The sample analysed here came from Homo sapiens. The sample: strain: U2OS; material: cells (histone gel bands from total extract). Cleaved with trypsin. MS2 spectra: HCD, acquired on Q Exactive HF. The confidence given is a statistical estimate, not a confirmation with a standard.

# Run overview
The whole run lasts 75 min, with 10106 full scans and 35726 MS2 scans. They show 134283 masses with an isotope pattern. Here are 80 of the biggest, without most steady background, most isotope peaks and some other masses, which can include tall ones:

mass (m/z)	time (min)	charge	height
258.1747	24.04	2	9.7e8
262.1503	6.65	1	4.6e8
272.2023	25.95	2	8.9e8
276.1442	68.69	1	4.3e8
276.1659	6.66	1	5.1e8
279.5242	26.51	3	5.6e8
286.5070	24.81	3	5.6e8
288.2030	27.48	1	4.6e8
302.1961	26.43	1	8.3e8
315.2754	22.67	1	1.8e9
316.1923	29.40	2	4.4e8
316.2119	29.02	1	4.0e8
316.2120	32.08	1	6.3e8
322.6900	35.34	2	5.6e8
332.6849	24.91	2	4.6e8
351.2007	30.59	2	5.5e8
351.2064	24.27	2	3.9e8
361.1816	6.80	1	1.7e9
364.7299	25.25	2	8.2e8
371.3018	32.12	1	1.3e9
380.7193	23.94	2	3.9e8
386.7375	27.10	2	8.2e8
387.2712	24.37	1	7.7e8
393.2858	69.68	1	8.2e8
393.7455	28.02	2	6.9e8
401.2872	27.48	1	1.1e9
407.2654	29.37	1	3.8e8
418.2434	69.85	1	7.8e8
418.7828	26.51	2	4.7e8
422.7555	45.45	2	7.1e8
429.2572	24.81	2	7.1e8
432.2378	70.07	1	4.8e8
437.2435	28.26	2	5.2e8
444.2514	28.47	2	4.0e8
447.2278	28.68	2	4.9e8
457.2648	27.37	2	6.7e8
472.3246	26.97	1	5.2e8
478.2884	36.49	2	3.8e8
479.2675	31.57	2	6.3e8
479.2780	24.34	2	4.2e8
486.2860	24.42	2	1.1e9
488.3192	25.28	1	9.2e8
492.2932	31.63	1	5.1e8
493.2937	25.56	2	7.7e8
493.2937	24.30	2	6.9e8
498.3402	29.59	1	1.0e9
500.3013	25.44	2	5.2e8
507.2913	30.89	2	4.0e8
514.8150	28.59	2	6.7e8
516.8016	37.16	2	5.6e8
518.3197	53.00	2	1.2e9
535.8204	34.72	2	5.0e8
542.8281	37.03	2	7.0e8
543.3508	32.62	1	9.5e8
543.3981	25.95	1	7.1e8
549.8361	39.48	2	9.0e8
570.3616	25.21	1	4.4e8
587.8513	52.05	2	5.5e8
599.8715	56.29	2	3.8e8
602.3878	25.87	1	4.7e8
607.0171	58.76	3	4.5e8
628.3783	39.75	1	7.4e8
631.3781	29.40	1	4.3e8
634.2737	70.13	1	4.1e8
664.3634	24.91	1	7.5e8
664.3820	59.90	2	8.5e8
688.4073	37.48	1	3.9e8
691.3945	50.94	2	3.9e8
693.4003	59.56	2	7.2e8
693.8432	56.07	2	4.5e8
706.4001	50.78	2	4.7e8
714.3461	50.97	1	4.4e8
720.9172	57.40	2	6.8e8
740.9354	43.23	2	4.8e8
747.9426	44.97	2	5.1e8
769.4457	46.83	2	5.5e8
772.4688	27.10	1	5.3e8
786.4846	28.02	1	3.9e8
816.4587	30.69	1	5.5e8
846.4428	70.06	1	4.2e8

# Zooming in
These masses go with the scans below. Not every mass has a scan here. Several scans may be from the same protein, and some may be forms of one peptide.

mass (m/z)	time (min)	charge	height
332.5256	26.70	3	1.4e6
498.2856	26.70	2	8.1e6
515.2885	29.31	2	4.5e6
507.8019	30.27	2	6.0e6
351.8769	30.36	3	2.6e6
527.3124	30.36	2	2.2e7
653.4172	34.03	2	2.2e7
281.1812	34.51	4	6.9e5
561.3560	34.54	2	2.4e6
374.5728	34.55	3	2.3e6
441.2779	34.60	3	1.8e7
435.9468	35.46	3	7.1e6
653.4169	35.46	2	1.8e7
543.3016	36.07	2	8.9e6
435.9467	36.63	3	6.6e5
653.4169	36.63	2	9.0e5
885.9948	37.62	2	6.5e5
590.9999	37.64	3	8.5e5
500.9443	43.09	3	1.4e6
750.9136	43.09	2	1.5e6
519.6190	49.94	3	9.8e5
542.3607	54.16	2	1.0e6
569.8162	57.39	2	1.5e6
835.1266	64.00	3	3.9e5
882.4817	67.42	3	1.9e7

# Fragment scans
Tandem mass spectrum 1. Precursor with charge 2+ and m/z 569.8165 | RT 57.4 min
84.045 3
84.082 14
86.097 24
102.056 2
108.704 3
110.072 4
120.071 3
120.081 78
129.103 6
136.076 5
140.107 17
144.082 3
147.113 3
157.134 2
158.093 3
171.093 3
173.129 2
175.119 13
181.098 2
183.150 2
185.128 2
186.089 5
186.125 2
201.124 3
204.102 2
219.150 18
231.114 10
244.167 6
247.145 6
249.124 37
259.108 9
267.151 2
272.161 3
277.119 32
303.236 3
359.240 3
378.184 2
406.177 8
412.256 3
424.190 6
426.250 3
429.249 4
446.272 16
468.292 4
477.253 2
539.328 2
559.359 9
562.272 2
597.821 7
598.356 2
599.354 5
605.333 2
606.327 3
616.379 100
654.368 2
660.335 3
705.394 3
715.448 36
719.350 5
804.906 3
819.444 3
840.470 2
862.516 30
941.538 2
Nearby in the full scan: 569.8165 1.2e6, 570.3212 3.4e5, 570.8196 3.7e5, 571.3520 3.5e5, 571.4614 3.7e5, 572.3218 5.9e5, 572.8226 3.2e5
Matched peaks:
ion	m/z
y1	175.119
y2	359.240
y3	446.272
y4	559.359
y5	616.379
y6	715.448
y7	862.516
b2	277.119
b3	424.190
y1-NH3	158.093
y3-NH3	429.249
y5-NH3	599.354
b2-H2O	259.108
b3-H2O	406.177
b5-H2O	562.272
a1	102.056
a2	249.124
int. LS-CO	173.129
int. LS	201.124
int. FV-CO	219.150
int. SK(prop)-CO	244.167
int. FV	247.145
int. SK(prop)	272.161
Imm-E-H2O	84.045
Imm-L/I	86.097
Imm-F	120.081
Peptide call: EFFVGLSK(prop)R
Match confidence: 90%

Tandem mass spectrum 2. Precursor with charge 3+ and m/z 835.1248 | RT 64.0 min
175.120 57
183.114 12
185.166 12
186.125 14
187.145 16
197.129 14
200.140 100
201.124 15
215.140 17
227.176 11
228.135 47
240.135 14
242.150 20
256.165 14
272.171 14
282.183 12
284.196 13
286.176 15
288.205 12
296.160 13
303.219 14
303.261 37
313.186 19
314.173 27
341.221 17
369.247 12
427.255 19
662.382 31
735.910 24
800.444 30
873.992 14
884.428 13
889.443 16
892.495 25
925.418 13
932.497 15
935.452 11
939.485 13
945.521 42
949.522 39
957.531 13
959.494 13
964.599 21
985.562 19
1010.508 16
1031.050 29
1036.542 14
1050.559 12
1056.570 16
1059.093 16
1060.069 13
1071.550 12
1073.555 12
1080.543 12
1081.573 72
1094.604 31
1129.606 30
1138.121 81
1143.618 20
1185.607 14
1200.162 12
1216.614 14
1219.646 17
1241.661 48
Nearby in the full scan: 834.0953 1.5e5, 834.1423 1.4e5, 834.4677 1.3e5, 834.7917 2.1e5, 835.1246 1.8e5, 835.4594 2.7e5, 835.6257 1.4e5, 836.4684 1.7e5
Matched peaks:
ion	m/z
y1	175.120
y6^2	369.247
y8	964.599
y11^2	662.382
y12^2	735.910
y13^2	800.444
y14^2	892.495
y15^2	949.522
y16^2	1031.050
y17^2	1081.573
y18^2	1138.121
b2	228.135
b3	341.221
y18-NH3^2	1129.606
a2	200.140
int. LT-CO	187.145
int. PV	197.129
int. LT	215.140
int. IL	227.176
int. K(prop)E-CO	286.176
int. K(prop)E-H2O	296.160
int. K(prop)E	314.173
Peptide call: NILTYNK(prop)EFPFDVQPVPLRR at M+1
Match confidence: 90%

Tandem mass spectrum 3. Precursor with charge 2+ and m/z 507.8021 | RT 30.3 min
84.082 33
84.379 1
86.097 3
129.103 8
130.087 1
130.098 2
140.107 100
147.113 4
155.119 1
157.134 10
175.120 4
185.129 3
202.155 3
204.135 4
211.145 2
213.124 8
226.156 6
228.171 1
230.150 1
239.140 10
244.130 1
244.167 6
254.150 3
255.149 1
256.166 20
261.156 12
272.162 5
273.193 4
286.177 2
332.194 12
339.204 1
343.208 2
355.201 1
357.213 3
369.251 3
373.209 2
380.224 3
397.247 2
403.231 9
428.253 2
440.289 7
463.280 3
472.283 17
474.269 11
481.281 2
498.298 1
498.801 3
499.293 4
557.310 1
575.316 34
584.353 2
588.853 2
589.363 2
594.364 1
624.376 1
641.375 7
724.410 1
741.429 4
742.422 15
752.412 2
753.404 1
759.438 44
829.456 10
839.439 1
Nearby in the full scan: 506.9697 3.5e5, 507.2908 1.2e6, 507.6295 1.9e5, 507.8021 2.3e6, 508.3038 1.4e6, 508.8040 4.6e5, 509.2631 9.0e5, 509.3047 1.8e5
Matched peaks:
ion	m/z
y1	147.113
y2	204.135
y3	261.156
y4	332.194
y5	403.231
y6	474.269
y7	575.316
y8	759.438
y8^2	380.224
y9^2	472.283
b2	256.166
b3	440.289
y1-H2O	129.103
y1-NH3	130.087
y3-NH3	244.130
y7-H2O	557.310
y8-H2O	741.429
y9-H2O^2	463.280
b2-NH3	239.140
b5-H2O	594.364
a2	228.171
p-H2O^2	498.801
p-NH3^2	499.293
int. K(prop)T	286.177
int. K(prop)TA-H2O	339.204
int. K(prop)TA	357.213
int. K(prop)K(prop)	369.251
int. K(prop)TAA	428.253
Imm-K-NH3	84.082
Peptide call: AK(prop)K(prop)TAAAGGK
Match confidence: 90%

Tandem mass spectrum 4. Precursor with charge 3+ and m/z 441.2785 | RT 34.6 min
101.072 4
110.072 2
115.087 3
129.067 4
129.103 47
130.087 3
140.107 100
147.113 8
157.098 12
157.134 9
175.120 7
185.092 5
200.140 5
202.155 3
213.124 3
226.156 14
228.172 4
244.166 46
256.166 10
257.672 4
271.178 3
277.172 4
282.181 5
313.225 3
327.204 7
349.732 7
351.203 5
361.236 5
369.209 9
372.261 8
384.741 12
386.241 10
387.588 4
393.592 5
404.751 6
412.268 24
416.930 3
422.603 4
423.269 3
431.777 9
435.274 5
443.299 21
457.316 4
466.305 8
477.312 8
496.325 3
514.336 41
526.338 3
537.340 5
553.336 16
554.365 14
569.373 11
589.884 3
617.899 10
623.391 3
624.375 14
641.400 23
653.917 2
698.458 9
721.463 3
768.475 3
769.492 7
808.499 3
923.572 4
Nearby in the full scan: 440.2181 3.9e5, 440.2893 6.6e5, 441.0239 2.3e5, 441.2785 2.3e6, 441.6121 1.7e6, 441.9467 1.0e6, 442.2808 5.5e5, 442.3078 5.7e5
Matched peaks:
ion	m/z
y1	147.113
y2	244.166
b2	200.140
b3	271.178
b5	496.325
y1-H2O	129.103
y1-NH3	130.087
y2-H2O	226.156
y7-H2O	808.499
y7-H2O^2	404.751
y10-NH3^2	553.336
p-H2O^3	435.274
Peptide call: KAAKPSVPK(lac)VPK
Match confidence: 70%
Also possible: another sequence or form [30%]

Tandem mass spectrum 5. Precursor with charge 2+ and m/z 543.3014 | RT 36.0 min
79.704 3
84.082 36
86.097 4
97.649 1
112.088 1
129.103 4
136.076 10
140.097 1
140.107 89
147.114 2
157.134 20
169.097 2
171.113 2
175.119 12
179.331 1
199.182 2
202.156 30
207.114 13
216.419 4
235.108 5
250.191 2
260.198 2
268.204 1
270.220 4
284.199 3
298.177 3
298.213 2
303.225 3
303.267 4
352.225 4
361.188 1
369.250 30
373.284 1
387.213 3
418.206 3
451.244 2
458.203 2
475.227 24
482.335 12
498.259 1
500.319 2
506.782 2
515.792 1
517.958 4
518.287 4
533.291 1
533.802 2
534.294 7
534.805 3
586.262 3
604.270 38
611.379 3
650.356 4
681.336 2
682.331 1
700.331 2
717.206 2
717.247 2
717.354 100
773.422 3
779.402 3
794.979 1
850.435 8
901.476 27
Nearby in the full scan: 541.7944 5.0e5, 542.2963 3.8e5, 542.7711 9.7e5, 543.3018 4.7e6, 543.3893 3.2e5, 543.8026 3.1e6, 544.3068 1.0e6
Matched peaks:
ion	m/z
y1	175.119
y3	361.188
y4	418.206
y5	475.227
y6	604.270
y7	717.354
y8	901.476
y8^2	451.244
b2	369.250
b3	482.335
b4	611.379
y5-NH3	458.203
y6-H2O	586.262
y7-NH3	700.331
b2-NH3	352.225
a1	157.134
p-H2O^2	534.294
int. K(prop)L-CO	270.220
int. K(prop)L	298.213
Imm-L/I	86.097
Imm-R-NH3	112.088
Peptide call: K(prop)K(prop)LEGGGER
Match confidence: 90%

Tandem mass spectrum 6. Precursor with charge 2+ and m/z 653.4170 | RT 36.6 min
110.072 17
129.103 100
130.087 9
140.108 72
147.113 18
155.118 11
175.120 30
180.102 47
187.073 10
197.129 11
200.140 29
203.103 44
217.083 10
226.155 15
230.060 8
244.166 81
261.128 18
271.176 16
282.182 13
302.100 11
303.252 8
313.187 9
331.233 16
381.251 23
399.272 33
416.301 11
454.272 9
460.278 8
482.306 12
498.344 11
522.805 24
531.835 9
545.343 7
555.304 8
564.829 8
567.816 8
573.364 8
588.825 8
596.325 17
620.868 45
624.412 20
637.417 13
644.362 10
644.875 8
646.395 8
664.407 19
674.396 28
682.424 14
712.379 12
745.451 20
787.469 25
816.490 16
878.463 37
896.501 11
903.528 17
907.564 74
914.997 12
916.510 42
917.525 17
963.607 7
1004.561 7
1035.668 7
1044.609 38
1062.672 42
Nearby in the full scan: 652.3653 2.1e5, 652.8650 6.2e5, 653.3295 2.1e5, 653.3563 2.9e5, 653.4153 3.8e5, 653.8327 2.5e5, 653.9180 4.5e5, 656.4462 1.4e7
Matched peaks:
ion	m/z
y1	147.113
y2	244.166
y5	624.412
y8	907.564
y9	1035.668
b2	200.140
b3	271.176
b4	399.272
b7	682.424
b9	963.607
b9^2	482.306
b10	1062.672
b10^2	531.835
y1-H2O	129.103
y1-NH3	130.087
y2-H2O	226.155
y10-NH3^2	545.343
b7-H2O	664.407
int. KPS	313.187
int. VPK(prop)	381.251
Peptide call: KAAKPSVPK(prop)VPK
Match confidence: 90%

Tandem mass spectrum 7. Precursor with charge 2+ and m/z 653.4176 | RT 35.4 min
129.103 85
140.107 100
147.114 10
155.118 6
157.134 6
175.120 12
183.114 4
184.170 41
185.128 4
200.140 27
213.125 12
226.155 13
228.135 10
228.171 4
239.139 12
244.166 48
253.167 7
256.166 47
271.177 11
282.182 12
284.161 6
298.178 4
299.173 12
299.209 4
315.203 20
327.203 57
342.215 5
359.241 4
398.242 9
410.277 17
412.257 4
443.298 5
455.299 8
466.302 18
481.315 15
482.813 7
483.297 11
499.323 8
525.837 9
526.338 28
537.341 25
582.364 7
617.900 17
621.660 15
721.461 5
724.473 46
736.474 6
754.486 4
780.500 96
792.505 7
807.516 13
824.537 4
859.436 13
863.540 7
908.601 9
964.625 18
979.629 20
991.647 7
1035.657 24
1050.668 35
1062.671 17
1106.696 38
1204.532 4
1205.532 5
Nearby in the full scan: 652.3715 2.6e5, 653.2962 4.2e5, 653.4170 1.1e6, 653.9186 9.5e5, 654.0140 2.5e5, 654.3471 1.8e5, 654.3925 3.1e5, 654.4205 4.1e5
Same precursor as scan 6. A modification may sit on another residue here, which would move the fragments between the two sites. Shared peaks include scan 6's b10, y1 and y2.
Matched peaks:
ion	m/z
y1	147.114
y2	244.166
y7	754.486
y9	979.629
y10	1050.668
y10^2	525.837
b2	256.166
b3	327.203
b4	455.299
b10	1062.671
y1-H2O	129.103
y2-H2O	226.155
y7-H2O	736.474
y9-H2O^2	481.315
b2-NH3	239.139
a1	157.134
a2	228.171
a3	299.209
int. AAK	271.177
int. PSV	284.161
int. KPSV	412.257
Peptide call: K(prop)AAKPSVPKVPK
Match confidence: 90%

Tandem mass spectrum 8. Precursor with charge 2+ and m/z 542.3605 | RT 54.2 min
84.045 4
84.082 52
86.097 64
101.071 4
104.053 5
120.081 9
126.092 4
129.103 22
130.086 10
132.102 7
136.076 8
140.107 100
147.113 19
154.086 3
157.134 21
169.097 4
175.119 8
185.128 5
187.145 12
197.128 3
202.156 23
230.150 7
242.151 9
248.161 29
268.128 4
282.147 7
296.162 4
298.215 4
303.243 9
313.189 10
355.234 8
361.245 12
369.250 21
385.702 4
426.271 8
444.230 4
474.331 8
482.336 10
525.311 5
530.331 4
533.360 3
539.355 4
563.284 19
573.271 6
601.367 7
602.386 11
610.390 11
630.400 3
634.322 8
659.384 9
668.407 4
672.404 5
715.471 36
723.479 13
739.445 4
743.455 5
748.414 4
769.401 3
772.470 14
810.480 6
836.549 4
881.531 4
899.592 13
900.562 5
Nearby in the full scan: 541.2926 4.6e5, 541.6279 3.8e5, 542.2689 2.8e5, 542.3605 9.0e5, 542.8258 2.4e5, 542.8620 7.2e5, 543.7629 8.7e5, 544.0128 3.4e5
Matched peaks:
ion	m/z
y1	147.113
y2	248.161
y3	361.245
y4	474.331
y5	602.386
y6	715.471
y7	899.592
b2	369.250
b3	482.336
b4	610.390
b5	723.479
b6	836.549
y1-H2O	129.103
y1-NH3	130.086
y2-H2O	230.150
a1	157.134
p-H2O^2	533.360
int. LQL	355.234
int. K(prop)LQ	426.271
int. K(prop)LQL	539.355
Imm-Q-NH3	84.045
Imm-K-NH3	84.082
Imm-L/I	86.097
Imm-Q	101.071
Peptide call: K(prop)K(prop)LQLLTK
Match confidence: 70%
Also possible: (prop)-KK(prop)LQLLTK [20%]
Localization is not certain.

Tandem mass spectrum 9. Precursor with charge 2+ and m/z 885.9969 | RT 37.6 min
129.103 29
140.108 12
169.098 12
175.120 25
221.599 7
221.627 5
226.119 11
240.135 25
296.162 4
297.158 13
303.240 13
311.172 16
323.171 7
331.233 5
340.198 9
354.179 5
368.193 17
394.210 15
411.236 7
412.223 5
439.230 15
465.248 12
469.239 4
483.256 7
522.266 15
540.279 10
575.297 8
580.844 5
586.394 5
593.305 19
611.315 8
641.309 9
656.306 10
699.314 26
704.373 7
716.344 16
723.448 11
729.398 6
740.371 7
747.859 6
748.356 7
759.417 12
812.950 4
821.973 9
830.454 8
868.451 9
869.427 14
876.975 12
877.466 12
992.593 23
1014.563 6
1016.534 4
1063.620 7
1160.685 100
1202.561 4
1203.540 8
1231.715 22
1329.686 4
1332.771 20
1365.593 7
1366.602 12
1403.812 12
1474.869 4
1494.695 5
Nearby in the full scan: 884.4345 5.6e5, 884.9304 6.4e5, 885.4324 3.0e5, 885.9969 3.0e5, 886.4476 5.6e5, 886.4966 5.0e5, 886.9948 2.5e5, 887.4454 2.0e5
Matched peaks:
ion	m/z
y2	331.233
y4	586.394
y5	723.448
y8	992.593
y9	1063.620
y10	1160.685
y10^2	580.844
y11	1231.715
y12	1332.771
y13	1403.812
y16^2	821.973
b3	226.119
b4	297.158
b5	368.193
b6	439.230
b7	540.279
b8	611.315
b14^2	593.305
b17^2	812.950
y1-H2O	129.103
y14-NH3^2	729.398
b7-H2O	522.266
a5	340.198
a6	411.236
int. AP	169.098
int. APA	240.135
int. APAA	311.172
int. PAAAT	412.223
int. PAAATA	483.256
int. PAPTAH	575.297
Peptide call: GAPAAATAPAPTAHK(prop)AK(prop)K
Match confidence: 85%
Also possible: another sequence or form [15%]

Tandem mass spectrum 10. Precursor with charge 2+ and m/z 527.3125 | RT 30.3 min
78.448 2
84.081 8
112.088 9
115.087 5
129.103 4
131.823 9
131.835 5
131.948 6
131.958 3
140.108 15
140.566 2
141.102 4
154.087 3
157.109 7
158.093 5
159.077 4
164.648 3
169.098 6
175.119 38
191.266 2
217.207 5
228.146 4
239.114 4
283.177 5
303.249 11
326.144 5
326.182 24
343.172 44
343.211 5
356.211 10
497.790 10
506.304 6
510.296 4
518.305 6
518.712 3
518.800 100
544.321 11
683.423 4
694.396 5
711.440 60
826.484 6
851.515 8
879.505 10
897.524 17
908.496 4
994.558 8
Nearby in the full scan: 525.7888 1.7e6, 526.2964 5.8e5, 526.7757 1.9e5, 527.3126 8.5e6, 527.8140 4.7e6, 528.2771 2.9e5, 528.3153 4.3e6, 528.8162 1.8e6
Matched peaks:
ion	m/z
y1	175.119
y3	343.211
y6	826.484
y7	897.524
b2	228.146
b3	343.172
b5^2	356.211
b7	879.505
y1-H2O	157.109
y1-NH3	158.093
y3-NH3	326.182
y4-NH3	510.296
b3-NH3	326.144
b5-NH3	694.396
a7	851.515
p-H2O^2	518.305
p-NH3^2	518.800
int. PA-CO	141.102
int. PA	169.098
Imm-R-NH3	112.088
Peptide call: RADK(prop)K(prop)PAR
Match confidence: 90%

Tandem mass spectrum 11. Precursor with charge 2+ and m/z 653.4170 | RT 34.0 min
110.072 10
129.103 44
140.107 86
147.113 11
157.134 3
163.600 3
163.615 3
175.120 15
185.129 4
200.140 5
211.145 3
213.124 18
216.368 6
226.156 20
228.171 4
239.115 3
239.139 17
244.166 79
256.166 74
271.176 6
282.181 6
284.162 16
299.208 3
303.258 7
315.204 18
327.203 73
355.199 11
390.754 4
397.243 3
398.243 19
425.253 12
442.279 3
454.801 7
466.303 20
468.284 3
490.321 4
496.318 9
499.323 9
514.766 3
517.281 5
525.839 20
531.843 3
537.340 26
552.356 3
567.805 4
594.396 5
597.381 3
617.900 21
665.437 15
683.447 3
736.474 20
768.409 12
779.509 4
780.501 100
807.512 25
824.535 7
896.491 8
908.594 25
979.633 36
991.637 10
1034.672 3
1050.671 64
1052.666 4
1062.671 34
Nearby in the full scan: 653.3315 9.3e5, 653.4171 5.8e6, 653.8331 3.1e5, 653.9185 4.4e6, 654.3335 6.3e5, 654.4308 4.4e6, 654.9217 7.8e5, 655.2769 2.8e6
Matched peaks:
ion	m/z
y1	147.113
y2	244.166
y9	979.633
y9^2	490.321
y10	1050.671
y10^2	525.839
b2	256.166
b3	327.203
b5	552.356
b10	1062.671
b10^2	531.843
y1-H2O	129.103
y2-H2O	226.156
y7-H2O	736.474
b2-NH3	239.139
a1	157.134
a2	228.171
a3	299.208
a10	1034.672
int. AK	200.140
int. AAK	271.176
int. PSV	284.162
Peptide call: K(prop)AAKPSVPKVPK
Match confidence: 40%
Also possible: another sequence or form [60%]

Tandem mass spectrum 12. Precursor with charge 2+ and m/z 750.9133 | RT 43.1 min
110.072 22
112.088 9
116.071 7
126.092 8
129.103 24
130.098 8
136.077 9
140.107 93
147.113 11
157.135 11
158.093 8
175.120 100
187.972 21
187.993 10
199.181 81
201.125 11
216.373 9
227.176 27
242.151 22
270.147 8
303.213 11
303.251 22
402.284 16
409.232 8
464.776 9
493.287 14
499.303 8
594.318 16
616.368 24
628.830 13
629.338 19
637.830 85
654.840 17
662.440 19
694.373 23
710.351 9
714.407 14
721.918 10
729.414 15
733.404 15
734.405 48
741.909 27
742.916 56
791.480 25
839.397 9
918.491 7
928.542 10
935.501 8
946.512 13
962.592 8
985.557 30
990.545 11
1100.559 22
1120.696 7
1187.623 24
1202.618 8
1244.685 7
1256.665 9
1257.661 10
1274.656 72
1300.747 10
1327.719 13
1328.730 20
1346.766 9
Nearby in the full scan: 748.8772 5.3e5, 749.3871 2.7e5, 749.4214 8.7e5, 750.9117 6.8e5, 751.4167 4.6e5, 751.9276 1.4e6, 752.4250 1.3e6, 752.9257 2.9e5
Matched peaks:
ion	m/z
y1	175.120
y2	303.213
y3	402.284
y5	662.440
y6	791.480
y7	928.542
y7^2	464.776
y8	985.557
y8^2	493.287
y10	1187.623
y10^2	594.318
y11	1274.656
y11^2	637.830
y12^2	694.373
b2	227.176
b7	710.351
b8	839.397
y1-NH3	158.093
y11-H2O^2	628.830
a2	199.181
p-H2O^2	741.909
int. IS	201.125
Imm-H	110.072
Imm-R-NH3	112.088
Peptide call: LISSDGHEFIVKR
Match confidence: 99%

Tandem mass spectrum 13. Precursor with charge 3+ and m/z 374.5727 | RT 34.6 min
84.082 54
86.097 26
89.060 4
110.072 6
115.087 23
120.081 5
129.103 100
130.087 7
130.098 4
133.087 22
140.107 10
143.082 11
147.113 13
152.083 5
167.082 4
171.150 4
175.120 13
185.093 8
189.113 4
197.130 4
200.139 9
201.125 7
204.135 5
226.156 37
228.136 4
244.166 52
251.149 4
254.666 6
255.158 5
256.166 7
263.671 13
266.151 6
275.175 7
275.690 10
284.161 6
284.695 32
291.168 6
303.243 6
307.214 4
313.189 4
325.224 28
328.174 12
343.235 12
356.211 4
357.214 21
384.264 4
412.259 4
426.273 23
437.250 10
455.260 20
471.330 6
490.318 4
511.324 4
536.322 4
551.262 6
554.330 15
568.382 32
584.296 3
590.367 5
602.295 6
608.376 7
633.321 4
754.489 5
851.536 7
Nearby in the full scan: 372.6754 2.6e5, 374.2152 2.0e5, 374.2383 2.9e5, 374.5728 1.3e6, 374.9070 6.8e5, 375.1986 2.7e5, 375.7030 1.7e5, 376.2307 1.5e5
Compared with scan 6, the neutral mass is about 184.12 Da lighter. The peaks in common include that scan's y1 and y2. Moved by the same mass: that scan's y9 to 851.536 (y8 here).
Matched peaks:
ion	m/z
y1	147.113
y2	244.166
y3	343.235
y4	471.330
y5	568.382
y5^2	284.695
y7	754.489
y8	851.536
y8^2	426.273
y9^2	490.318
b2	143.082
b5	455.260
b5^2	228.136
b6	554.330
y1-H2O	129.103
y1-NH3	130.087
y2-H2O	226.156
y3-H2O	325.224
b5-H2O	437.250
b6-H2O	536.322
a2	115.087
int. PSV-H2O	266.151
int. PSV	284.161
int. KPS	313.189
int. KPSV	412.259
int. PSVPKV	608.376
Imm-K-NH3	84.082
Peptide call: AAKPSVPKVPK
Match confidence: 99%

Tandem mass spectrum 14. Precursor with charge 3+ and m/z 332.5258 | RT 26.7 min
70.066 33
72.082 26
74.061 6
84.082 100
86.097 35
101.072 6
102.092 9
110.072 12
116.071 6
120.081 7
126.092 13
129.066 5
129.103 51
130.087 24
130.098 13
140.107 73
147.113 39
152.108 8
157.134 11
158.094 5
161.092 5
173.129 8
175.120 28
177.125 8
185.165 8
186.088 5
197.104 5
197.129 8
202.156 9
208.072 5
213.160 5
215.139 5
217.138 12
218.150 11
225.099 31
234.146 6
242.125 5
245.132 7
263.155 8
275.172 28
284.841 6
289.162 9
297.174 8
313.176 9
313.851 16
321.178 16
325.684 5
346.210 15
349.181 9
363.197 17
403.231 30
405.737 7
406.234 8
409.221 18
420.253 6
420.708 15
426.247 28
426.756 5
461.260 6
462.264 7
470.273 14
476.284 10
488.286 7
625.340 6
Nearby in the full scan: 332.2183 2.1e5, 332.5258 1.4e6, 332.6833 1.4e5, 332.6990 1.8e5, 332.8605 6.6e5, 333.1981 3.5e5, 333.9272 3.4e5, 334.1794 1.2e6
Matched peaks:
ion	m/z
y1	147.113
y1^2	74.061
y2	218.150
y3	275.172
y4	346.210
y5	403.231
b2	225.099
b3	409.221
b4^2	297.174
b5^2	325.684
y1-H2O	129.103
y1-NH3	130.087
a2	197.104
int. GAG	186.088
Imm-K-NH3	84.082
Imm-H	110.072
Peptide call: SHK(prop)K(prop)GAGAK
Match confidence: 90%

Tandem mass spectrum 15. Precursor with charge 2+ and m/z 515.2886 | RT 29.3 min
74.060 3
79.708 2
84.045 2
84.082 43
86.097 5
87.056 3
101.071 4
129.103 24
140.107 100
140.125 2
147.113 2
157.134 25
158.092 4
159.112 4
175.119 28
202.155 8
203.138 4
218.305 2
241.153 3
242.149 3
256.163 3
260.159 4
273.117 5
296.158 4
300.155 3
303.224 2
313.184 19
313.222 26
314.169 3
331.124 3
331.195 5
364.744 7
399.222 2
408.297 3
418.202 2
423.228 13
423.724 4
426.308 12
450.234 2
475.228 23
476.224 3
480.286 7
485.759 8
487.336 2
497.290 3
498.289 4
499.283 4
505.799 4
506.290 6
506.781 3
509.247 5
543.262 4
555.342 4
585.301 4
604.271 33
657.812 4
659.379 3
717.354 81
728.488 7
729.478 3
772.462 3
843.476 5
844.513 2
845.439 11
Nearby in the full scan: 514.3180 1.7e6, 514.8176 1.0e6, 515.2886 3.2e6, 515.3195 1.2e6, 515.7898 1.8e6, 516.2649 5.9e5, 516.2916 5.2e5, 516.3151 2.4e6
Matched peaks: nothing assigned
Peptide call: unidentified

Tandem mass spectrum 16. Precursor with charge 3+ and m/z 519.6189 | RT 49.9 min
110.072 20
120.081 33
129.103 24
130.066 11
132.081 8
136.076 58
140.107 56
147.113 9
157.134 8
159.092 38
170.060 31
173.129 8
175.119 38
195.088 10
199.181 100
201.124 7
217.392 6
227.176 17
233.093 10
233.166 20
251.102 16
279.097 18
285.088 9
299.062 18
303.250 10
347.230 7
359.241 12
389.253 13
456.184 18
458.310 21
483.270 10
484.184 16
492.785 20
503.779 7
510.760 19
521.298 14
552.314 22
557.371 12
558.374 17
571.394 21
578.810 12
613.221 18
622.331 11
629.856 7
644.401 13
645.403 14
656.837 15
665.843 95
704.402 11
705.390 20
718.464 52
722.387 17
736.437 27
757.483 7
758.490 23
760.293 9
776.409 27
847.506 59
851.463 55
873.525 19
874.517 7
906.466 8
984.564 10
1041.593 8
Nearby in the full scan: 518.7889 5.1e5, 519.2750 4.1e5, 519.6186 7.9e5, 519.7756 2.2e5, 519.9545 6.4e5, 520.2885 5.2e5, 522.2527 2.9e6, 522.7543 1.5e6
Compared with scan 12, the neutral mass is about 56.02 Da heavier. The peaks in common include that scan's b2 and y1. Moved by the same mass: that scan's y2 to 359.241, y3 to 458.310, y5 to 718.464, y6 to 847.506, y7 to 984.564.
Matched peaks:
ion	m/z
y1	175.119
y2	359.241
y3	458.310
y4	571.394
y5	718.464
y6	847.506
y7	984.564
y7^2	492.785
y8	1041.593
y8^2	521.298
y9^2	578.810
y10^2	622.331
y11^2	665.843
y12^2	722.387
b2	227.176
y11-H2O^2	656.837
a2	199.181
int. IS-CO	173.129
int. GH	195.088
int. IS	201.124
Imm-H	110.072
Imm-F	120.081
Peptide call: LISSDGHEFIVK(prop)R
Match confidence: 90%

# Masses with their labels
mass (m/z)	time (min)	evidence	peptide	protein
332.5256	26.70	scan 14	SHK(prop)K(prop)GAGAK	H1-10
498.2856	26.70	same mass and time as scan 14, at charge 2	SHK(prop)K(prop)GAGAK	H1-10
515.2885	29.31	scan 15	no label	-
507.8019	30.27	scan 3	AK(prop)K(prop)TAAAGGK	H1-10
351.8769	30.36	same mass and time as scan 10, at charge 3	RADK(prop)K(prop)PAR	H1-10
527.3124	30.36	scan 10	RADK(prop)K(prop)PAR	H1-10
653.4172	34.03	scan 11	K(prop)AAKPSVPKVPK (only a guess)	H1-10, if the peptide is right
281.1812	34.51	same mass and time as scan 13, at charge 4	AAKPSVPKVPK	H1-10
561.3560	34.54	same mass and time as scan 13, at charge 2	AAKPSVPKVPK	H1-10
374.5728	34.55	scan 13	AAKPSVPKVPK	H1-10
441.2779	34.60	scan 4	KAAKPSVPK(lac)VPK (uncertain)	H1-10, if the peptide is right
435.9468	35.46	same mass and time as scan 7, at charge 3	K(prop)AAKPSVPKVPK	H1-10
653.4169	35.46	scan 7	K(prop)AAKPSVPKVPK	H1-10
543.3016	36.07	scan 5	K(prop)K(prop)LEGGGER	H1-10
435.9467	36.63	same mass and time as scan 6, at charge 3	KAAKPSVPK(prop)VPK	H1-10
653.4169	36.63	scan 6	KAAKPSVPK(prop)VPK	H1-10
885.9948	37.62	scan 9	GAPAAATAPAPTAHK(prop)AK(prop)K	H1-10
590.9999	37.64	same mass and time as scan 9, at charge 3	GAPAAATAPAPTAHK(prop)AK(prop)K	H1-10
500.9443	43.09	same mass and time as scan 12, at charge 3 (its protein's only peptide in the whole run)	LISSDGHEFIVKR	ELOC (rests on one peptide)
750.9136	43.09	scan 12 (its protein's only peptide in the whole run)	LISSDGHEFIVKR	ELOC (rests on one peptide)
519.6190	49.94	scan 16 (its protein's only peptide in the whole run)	LISSDGHEFIVK(prop)R	ELOC (rests on one peptide)
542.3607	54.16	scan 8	K(prop)K(prop)LQLLTK (site uncertain)	AIDA
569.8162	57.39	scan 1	EFFVGLSK(prop)R	DDAH1
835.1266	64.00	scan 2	NILTYNK(prop)EFPFDVQPVPLRR at M+1	AIDA
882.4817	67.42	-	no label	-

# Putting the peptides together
- Scans 2 and 8: 2 peptides of Axin interactor, dorsalization-associated protein (AIDA, Q96BJ3). These scans cover residues 100-119 and 285-292 of its 306 residues.
- Scans 3, 5, 6, 7, 9, 10, 13 and 14: 7 peptides of Histone H1.10 (H1-10, Q92522). These scans cover residues 119-127, 129-146, 156-163, 171-179, 186-195 and 199-210 of its 213 residues. Scans 4 and 11 may belong here too.